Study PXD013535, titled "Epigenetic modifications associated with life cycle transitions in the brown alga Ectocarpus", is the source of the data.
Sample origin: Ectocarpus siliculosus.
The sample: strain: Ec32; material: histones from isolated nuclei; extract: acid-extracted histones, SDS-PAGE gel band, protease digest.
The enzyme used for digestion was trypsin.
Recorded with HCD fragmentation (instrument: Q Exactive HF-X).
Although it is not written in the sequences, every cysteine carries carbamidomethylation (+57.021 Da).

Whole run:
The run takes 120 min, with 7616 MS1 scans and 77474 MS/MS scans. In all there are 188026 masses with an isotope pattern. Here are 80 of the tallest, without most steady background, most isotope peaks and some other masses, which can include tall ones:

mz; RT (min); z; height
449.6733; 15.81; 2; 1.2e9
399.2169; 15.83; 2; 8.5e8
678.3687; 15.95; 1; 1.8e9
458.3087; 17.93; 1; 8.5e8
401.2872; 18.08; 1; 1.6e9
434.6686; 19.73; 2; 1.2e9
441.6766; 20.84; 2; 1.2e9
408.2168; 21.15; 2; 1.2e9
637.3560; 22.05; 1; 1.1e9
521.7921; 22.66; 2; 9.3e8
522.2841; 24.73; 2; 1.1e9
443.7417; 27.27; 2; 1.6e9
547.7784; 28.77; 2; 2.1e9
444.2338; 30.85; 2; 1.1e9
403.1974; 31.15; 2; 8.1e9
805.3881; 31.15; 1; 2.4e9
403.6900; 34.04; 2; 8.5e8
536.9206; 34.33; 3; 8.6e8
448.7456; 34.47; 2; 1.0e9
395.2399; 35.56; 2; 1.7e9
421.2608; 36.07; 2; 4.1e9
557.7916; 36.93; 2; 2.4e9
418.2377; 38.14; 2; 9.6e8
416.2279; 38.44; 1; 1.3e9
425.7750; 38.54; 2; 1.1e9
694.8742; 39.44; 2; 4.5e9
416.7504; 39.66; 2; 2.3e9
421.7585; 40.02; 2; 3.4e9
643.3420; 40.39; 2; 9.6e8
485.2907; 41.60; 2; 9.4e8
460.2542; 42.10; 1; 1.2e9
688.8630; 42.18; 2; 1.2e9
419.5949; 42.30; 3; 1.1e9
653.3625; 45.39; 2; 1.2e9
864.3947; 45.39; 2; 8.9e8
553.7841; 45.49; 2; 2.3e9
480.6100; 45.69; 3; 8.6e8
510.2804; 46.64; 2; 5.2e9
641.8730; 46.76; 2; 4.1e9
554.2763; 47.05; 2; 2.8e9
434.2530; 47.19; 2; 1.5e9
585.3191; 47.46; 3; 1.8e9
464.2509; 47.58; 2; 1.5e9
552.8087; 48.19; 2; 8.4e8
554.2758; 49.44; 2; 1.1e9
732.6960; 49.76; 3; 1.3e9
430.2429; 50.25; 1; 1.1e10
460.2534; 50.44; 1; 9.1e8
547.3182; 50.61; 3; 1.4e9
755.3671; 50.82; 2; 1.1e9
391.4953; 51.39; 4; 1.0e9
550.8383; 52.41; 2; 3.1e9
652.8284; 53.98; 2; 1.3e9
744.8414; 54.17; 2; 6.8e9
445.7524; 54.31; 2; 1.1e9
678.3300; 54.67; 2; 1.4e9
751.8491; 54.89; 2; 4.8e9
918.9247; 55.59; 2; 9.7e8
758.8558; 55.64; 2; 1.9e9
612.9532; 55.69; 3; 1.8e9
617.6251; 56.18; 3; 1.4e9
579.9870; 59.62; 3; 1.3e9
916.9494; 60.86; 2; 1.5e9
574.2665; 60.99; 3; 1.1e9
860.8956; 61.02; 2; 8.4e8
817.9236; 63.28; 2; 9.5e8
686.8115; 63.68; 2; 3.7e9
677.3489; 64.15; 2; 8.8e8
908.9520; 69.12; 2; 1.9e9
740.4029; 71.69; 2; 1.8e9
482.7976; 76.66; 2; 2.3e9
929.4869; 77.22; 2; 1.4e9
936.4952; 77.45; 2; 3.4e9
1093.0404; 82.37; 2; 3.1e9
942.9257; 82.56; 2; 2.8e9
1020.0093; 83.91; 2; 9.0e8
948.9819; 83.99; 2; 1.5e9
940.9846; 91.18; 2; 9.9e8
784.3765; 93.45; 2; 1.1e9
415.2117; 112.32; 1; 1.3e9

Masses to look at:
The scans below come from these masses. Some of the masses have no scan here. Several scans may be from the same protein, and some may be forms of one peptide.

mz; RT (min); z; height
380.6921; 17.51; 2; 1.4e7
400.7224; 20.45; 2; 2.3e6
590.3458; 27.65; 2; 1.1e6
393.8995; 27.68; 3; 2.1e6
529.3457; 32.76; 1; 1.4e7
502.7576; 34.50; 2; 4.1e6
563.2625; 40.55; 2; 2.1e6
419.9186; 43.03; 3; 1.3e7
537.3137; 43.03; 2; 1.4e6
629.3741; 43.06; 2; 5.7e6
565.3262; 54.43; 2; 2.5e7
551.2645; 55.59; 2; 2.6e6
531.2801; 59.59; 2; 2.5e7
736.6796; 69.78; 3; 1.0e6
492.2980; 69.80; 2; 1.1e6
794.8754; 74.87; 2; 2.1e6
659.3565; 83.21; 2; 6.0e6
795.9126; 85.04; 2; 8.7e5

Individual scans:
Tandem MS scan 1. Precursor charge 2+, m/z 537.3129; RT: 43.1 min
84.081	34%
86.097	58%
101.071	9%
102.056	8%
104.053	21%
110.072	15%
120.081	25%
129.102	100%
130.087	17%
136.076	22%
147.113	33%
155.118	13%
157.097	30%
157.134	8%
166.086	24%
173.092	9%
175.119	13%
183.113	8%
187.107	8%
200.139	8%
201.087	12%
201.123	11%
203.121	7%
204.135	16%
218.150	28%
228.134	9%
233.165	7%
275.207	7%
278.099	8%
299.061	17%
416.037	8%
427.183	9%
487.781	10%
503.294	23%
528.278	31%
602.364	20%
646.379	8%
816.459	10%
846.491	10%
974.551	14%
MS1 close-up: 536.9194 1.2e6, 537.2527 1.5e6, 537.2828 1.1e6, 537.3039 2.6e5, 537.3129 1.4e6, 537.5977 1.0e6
Peak identities: 147.11 is y1 | 275.21 is y2 | 646.38 is y5 | 846.49 is y7 | 974.55 is y9 | 487.78 is y9++ | 157.10 is b2 | 228.13 is b3 | 130.09 is y1-NH3 | 129.10 is a2 | 200.14 is a3 | 183.11 is int. SL-H2O | 201.12 is int. SL | 84.08 is Imm-K-NH3 | 86.10 is Imm-L/I | 102.06 is Imm-E
ID: VGASLEEIKK
Posterior probability: 0.99

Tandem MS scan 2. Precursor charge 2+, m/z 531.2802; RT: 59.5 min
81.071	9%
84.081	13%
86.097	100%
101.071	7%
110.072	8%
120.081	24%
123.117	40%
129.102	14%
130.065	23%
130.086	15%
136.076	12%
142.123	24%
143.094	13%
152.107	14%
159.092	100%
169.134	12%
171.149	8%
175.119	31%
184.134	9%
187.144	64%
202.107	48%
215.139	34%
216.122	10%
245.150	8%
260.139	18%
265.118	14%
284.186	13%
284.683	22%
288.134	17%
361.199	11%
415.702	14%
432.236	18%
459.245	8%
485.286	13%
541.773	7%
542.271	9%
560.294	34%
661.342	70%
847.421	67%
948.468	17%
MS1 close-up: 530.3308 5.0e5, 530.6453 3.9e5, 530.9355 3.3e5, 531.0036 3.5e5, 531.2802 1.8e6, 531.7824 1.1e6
Peak identities: 175.12 is y1 | 361.20 is y2 | 432.24 is y3 | 560.29 is y4 | 661.34 is y5 | 847.42 is y6 | 948.47 is y7 | 215.14 is b2 | 415.70 is y6-NH3++ | 187.14 is a2 | 260.14 is int. TW-CO | 288.13 is int. TW | 86.10 is Imm-L/I | 101.07 is Imm-Q | 159.09 is Imm-W
ID: LTWTQAWR
Posterior probability: 0.99

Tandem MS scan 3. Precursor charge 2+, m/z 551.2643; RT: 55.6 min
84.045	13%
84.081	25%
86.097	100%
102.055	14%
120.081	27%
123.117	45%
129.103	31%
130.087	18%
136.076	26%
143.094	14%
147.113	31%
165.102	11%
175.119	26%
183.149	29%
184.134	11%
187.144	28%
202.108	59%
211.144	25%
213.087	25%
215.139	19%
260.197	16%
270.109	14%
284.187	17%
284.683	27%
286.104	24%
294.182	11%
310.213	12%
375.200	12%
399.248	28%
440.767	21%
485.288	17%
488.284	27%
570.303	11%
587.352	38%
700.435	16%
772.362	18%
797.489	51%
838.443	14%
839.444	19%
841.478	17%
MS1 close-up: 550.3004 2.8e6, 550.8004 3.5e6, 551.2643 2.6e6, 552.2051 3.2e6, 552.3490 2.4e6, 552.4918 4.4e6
Peak identities: 175.12 is y1 | 570.30 is y4 | 772.36 is y6 | 213.09 is b2-H2O | 102.06 is a1 | 84.05 is Imm-E-H2O | 120.08 is Imm-F
ID: ETVSDFTFR
Posterior probability: 0.90
Looks chimeric with: DSTPLVLAER [z=2] - 375.20 is y3 | 488.28 is y4 | 587.35 is y5 | 700.44 is y6 | 797.49 is y7

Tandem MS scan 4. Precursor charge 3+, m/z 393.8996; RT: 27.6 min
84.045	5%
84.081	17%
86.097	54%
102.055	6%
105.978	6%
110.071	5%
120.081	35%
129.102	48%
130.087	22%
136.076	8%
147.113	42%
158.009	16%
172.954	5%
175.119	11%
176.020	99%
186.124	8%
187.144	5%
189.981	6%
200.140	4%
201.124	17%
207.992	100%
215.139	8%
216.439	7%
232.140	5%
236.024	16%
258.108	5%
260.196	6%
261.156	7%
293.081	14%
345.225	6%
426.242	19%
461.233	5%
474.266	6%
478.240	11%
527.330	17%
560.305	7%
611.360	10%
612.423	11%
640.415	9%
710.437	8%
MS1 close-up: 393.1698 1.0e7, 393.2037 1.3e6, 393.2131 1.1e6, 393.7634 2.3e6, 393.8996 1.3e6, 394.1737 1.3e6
Peak identities: 175.12 is y1 | 232.14 is y2 | 426.24 is y4 | 611.36 is y6 | 710.44 is y7 | 215.14 is a2 | 84.05 is Imm-E-H2O | 84.08 is Imm-K-NH3 | 86.10 is Imm-L/I | 102.06 is Imm-E
ID: IEQVVGKPPGR
Posterior probability: 0.99

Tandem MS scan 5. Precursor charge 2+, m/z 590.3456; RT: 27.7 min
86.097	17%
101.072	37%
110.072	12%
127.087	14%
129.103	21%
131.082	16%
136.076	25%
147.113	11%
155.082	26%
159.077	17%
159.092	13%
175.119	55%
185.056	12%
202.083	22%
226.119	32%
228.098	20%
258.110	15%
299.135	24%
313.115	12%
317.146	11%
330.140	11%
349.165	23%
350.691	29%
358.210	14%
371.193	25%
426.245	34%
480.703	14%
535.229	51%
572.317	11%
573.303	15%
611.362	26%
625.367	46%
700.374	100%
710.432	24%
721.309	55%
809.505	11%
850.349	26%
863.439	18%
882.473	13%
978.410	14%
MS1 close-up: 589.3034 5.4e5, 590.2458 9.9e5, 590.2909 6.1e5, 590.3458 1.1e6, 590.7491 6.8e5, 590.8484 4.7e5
The same neutral mass as scan 4, at another charge and at about the same time. The peaks in common include scan 4's y1, y4, y6 and y7.
Peak identities: 175.12 is y1 | 426.25 is y4 | 611.36 is y6 | 710.43 is y7 | 809.51 is y8 | 371.19 is b3 | 86.10 is Imm-L/I | 101.07 is Imm-Q
ID: IEQVVGKPPGR
Posterior probability: 0.99

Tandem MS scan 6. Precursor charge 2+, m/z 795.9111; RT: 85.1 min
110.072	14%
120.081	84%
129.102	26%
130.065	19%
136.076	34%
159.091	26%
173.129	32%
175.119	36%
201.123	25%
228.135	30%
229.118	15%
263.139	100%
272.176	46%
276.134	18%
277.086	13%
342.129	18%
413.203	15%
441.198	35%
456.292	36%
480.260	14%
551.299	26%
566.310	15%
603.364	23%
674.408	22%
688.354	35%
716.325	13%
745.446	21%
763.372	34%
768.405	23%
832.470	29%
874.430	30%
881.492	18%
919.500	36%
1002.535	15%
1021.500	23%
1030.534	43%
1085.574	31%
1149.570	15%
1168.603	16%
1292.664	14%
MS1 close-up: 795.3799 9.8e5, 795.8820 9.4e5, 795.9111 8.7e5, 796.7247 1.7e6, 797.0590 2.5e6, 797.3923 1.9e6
Peak identities: 175.12 is y1 | 566.31 is y4 | 768.41 is y6 | 881.49 is y7 | 1085.57 is y9 | 228.14 is b2 | 120.08 is Imm-F | 136.08 is Imm-Y
ID: INNYGFITTPFFR at M+1
Posterior probability: 0.99

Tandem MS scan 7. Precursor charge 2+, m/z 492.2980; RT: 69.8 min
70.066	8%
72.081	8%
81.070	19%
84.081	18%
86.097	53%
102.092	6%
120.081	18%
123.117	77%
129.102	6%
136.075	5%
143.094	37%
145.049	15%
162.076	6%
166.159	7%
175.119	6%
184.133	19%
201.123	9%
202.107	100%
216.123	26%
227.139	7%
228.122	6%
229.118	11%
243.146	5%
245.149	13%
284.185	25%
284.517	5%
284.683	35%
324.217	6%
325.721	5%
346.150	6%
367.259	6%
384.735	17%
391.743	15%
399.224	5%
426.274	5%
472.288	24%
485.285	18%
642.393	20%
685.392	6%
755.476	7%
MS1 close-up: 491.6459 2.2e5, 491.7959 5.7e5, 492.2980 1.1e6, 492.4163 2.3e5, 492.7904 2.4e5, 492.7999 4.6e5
Peak identities: 175.12 is y1 | 472.29 is y4 | 642.39 is y6 | 755.48 is y7 | 229.12 is b2 | 399.22 is b4 | 284.19 is y5-H2O++ | 201.12 is a2 | 70.07 is Imm-P | 86.10 is Imm-L/I
ID: LDIGLPLSR
Posterior probability: 0.99

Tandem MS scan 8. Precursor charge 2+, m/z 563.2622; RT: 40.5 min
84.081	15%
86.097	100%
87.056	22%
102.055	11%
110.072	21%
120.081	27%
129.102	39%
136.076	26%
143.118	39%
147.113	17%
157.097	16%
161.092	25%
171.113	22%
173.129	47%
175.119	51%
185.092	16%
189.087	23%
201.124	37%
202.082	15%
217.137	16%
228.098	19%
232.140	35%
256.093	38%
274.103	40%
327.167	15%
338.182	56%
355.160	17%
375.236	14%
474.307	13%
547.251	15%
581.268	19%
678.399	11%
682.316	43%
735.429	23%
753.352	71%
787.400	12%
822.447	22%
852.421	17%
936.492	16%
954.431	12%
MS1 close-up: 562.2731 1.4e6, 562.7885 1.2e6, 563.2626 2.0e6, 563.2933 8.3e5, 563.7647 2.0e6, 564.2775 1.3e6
Peak identities: 175.12 is y1 | 232.14 is y2 | 581.27 is y5 | 682.32 is y6 | 753.35 is y7 | 852.42 is y8 | 274.10 is b3 | 256.09 is b3-H2O | 355.16 is b4-H2O | 120.08 is Imm-F
ID: DGTVATSFDGR
Posterior probability: 0.99

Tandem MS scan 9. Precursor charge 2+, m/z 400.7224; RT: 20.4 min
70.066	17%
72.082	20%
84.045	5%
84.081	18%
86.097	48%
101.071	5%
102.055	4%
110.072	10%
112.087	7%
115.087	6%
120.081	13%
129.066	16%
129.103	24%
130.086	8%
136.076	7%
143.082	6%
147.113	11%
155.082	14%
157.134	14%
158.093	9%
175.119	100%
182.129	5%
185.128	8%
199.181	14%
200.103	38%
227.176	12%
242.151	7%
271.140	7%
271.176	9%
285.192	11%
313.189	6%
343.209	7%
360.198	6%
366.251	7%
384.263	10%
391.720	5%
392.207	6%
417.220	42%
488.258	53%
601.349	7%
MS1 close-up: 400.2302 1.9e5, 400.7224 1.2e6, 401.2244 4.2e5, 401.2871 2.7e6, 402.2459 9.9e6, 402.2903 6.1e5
Peak identities: 175.12 is y1 | 360.20 is y4 | 417.22 is y5 | 488.26 is y6 | 129.07 is b2 | 200.10 is b3 | 313.19 is b4 | 158.09 is y1-NH3 | 101.07 is a2 | 285.19 is a4 | 391.72 is precursor-H2O++ | 392.21 is precursor-NH3++ | 157.13 is int. AL-CO | 185.13 is int. AL | 242.15 is int. GAL | 86.10 is Imm-L/I | 112.09 is Imm-R-NH3
ID: AGALAGGGAR
Posterior probability: 0.95

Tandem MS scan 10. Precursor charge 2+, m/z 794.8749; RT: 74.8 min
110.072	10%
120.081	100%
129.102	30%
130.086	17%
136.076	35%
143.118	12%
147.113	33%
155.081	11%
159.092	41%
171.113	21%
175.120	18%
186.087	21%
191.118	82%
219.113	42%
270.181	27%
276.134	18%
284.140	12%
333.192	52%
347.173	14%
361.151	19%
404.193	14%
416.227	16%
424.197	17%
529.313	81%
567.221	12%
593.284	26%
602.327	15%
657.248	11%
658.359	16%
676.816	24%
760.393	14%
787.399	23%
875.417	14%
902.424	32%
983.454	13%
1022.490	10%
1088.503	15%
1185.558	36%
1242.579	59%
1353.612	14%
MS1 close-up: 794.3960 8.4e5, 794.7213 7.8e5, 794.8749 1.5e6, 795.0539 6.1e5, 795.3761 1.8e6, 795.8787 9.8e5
Peak identities: 147.11 is y1 | 333.19 is y2 | 529.31 is y4 | 658.36 is y5 | 787.40 is y6 | 902.42 is y7 | 1088.50 is y8 | 1185.56 is y9 | 593.28 is y9++ | 1242.58 is y10 | 219.11 is b2 | 347.17 is b3 | 404.19 is b4 | 129.10 is y1-H2O | 130.09 is y1-NH3 | 1353.61 is y11-NH3 | 676.82 is y11-H2O++ | 191.12 is a2 | 155.08 is int. GP | 186.09 is int. QG | 276.13 is int. FQ | 284.14 is int. PW | 657.25 is int. PWDEE | 120.08 is Imm-F | 159.09 is Imm-W
ID: AFQGPWDEEPVWK
Posterior probability: 0.99

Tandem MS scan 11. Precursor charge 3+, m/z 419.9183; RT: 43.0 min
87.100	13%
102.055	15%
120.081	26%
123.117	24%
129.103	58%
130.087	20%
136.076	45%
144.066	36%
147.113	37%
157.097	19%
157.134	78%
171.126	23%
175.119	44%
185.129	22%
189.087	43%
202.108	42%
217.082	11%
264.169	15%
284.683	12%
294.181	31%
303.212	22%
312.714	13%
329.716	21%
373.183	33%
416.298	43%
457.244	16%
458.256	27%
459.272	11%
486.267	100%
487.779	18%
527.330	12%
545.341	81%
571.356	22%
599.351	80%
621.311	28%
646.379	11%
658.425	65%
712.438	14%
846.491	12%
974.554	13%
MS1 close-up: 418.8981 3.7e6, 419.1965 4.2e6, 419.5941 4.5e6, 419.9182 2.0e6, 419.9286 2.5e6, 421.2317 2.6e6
Compared with scan 1, the neutral mass is about 184.12 Da heavier. The two peak together, so the shorter may have broken off the longer in the ion source. Recurring here: scan 1's y1, y5, y7, y9 and y9++.
Peak identities: 147.11 is y1 | 646.38 is y5 | 846.49 is y7 | 459.27 is y8++ | 974.55 is y9 | 487.78 is y9++ | 185.13 is b2 | 129.10 is y1-H2O | 130.09 is y1-NH3 | 157.13 is a2 | 102.06 is Imm-E
ID: AIVGASLEEIKK
Posterior probability: 0.99
Looks chimeric with: RDTLLLELKR [z=3] - 175.12 is y1 | 303.21 is y2 | 373.18 is b3 | 416.30 is y3 | 486.27 is b4 | 545.34 is y4 | 599.35 is b5 | 658.43 is y5 | 712.44 is b6

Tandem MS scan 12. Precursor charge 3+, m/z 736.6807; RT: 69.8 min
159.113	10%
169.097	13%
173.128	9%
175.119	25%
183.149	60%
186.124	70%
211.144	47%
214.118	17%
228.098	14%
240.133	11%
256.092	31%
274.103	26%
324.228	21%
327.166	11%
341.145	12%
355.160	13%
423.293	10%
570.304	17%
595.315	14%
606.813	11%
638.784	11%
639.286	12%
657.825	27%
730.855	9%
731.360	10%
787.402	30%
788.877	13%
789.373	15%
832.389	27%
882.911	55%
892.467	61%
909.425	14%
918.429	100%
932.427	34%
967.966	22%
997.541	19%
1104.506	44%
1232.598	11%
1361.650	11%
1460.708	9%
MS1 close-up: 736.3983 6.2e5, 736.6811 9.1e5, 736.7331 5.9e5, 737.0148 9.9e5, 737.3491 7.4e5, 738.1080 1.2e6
Peak identities: 175.12 is y1 | 570.30 is y4 | 657.83 is y11++ | 788.88 is y13++ | 832.39 is y14++ | 882.91 is y15++ | 918.43 is y16++ | 967.97 is y17++ | 274.10 is b3 | 909.43 is y16-H2O++ | 256.09 is b3-H2O | 355.16 is b4-H2O | 1104.51 is precursor++ | 789.37 is y13++ M+1
ID: DGTVATSFDGRETVSDFTFR
Posterior probability: 0.90

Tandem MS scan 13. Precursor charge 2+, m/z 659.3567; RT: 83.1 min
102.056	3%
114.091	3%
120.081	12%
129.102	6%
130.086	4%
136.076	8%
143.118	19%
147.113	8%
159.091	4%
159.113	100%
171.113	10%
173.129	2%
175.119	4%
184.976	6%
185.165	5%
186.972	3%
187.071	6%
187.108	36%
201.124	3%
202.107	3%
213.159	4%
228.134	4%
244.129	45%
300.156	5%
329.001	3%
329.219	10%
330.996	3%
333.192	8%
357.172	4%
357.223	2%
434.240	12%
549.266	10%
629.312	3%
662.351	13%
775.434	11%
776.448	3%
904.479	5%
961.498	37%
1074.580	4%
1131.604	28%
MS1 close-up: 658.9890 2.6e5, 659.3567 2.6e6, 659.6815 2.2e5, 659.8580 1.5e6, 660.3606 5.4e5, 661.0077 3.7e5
Peak identities: 147.11 is y1 | 333.19 is y2 | 434.24 is y3 | 549.27 is y4 | 662.35 is y5 | 775.43 is y6 | 904.48 is y7 | 961.50 is y8 | 1074.58 is y9 | 1131.60 is y10 | 187.11 is b2 | 244.13 is b3 | 129.10 is y1-H2O | 130.09 is y1-NH3 | 159.11 is a2 | 143.12 is int. GL-CO | 171.11 is int. GL | 187.07 is int. GE | 228.13 is int. GLG | 300.16 is int. LGE | 102.06 is Imm-E | 159.09 is Imm-W
ID: SVGLGEILDTWK
Posterior probability: 0.99

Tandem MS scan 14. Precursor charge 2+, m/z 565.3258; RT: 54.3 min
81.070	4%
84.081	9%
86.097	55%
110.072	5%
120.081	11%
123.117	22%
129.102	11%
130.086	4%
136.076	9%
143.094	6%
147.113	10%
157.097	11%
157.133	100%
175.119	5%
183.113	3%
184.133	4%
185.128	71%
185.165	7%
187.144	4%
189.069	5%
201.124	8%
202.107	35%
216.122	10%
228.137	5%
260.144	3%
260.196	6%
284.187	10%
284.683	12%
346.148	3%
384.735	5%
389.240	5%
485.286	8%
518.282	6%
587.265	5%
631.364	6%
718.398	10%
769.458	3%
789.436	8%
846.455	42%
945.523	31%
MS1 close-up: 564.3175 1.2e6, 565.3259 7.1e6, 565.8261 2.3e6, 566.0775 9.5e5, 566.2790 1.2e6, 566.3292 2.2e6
Relative to scan 11, this peptide measures about 128.10 Da lighter. Recurring here: that scan's b2 and y1. Moved by the same mass: scan 11's y5 to 518.28 (y4 here), y7 to 718.40 (y6 here), y9 to 846.46 (y8 here).
Peak identities: 147.11 is y1 | 260.20 is y2 | 389.24 is y3 | 518.28 is y4 | 631.36 is y5 | 718.40 is y6 | 789.44 is y7 | 846.46 is y8 | 945.52 is y9 | 185.13 is b2 | 129.10 is y1-H2O | 130.09 is y1-NH3 | 157.13 is a2 | 157.10 is int. VG | 183.11 is int. SL-H2O | 201.12 is int. SL | 84.08 is Imm-K-NH3 | 86.10 is Imm-L/I
ID: AIVGASLEEIK
Posterior probability: 0.99

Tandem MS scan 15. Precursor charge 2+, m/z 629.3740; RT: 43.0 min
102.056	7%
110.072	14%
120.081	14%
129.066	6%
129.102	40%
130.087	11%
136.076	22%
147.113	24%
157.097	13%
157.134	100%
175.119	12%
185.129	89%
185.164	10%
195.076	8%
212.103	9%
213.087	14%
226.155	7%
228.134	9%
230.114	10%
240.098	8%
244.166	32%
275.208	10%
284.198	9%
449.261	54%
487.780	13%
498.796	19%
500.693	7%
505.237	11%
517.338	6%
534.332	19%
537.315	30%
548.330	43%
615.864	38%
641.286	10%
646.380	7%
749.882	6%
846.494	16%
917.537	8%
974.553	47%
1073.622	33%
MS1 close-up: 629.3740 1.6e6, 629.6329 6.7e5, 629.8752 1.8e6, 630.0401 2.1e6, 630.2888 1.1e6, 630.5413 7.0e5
The same neutral mass as scan 11, in a different charge state and at about the same time. Recurring here: that scan's b2, y1, y5, y7, y9 and y9++.
Peak identities: 147.11 is y1 | 275.21 is y2 | 517.34 is y4 | 646.38 is y5 | 846.49 is y7 | 917.54 is y8 | 974.55 is y9 | 487.78 is y9++ | 1073.62 is y10 | 537.32 is y10++ | 185.13 is b2 | 284.20 is b3 | 129.10 is y1-H2O | 130.09 is y1-NH3 | 157.13 is a2 | 129.07 is int. GA | 157.10 is int. VG | 228.13 is int. VGA | 102.06 is Imm-E
ID: AIVGASLEEIKK
Posterior probability: 0.99

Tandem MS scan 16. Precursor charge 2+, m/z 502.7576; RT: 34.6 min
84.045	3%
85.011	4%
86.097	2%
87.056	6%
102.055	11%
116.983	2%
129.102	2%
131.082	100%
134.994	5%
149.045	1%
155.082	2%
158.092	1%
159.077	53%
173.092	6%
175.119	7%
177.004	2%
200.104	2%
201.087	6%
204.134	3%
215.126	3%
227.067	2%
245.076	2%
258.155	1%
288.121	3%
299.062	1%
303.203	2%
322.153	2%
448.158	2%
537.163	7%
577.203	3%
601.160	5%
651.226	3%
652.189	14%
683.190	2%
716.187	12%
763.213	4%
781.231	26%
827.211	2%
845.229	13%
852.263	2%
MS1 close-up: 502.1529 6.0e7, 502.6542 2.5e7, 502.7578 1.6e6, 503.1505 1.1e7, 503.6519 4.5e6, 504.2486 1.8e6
Peak identities: no ion series assigned
ID: no reliable match

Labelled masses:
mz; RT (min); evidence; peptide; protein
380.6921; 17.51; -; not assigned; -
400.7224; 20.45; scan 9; AGALAGGGAR; Plastid lipid-associated protein/fibrillin conserved domain-containing protein (D7FVP9)
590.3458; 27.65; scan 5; IEQVVGKPPGR; Plastid lipid-associated protein/fibrillin conserved domain-containing protein (D7FVP9)
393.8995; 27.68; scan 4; IEQVVGKPPGR; Plastid lipid-associated protein/fibrillin conserved domain-containing protein (D7FVP9)
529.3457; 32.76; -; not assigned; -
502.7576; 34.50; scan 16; not assigned; -
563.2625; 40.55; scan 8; DGTVATSFDGR; Plastid lipid-associated protein/fibrillin conserved domain-containing protein (D7FVP9)
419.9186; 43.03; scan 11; AIVGASLEEIKK; Large ribosomal subunit protein eL24-related N-terminal domain-containing protein (D7FJT2)
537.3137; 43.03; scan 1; VGASLEEIKK; Large ribosomal subunit protein eL24-related N-terminal domain-containing protein (D7FJT2)
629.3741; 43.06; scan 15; AIVGASLEEIKK; Large ribosomal subunit protein eL24-related N-terminal domain-containing protein (D7FJT2)
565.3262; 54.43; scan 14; AIVGASLEEIK; Large ribosomal subunit protein eL24-related N-terminal domain-containing protein (D7FJT2)
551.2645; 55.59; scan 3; ETVSDFTFR; Plastid lipid-associated protein/fibrillin conserved domain-containing protein (D7FVP9)
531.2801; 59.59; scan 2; LTWTQAWR; Large ribosomal subunit protein eL24-related N-terminal domain-containing protein (D7FJT2)
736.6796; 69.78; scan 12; DGTVATSFDGRETVSDFTFR; Plastid lipid-associated protein/fibrillin conserved domain-containing protein (D7FVP9)
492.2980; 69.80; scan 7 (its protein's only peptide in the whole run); LDIGLPLSR; rpoB (rests on one peptide)
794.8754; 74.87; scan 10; AFQGPWDEEPVWK; Plastid lipid-associated protein/fibrillin conserved domain-containing protein (D7FVP9)
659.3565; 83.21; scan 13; SVGLGEILDTWK; Plastid lipid-associated protein/fibrillin conserved domain-containing protein (D7FVP9)
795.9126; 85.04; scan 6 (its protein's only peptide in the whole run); INNYGFITTPFFR at M+1; rpoB (rests on one peptide)

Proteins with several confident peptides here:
- Scans 1, 2, 11, 14 and 15: 4 peptides of Large ribosomal subunit protein eL24-related N-terminal domain-containing protein (Esi_0136_0063, D7FJT2). These scans cover residues 51-58 and 83-94 of its 153 residues.
- Scans 3, 4, 5, 8, 9, 10, 12 and 13: 7 peptides of Plastid lipid-associated protein/fibrillin conserved domain-containing protein (Esi_0297_0037, D7FVP9). These scans cover residues 194-203, 273-295, 308-327 and 343-355 of its 493 residues.
- Scans 6 and 7: 2 peptides of DNA-directed RNA polymerase subunit beta (rpoB, D1J787). These scans cover residues 287-295 and 496-508 of its 1139 residues.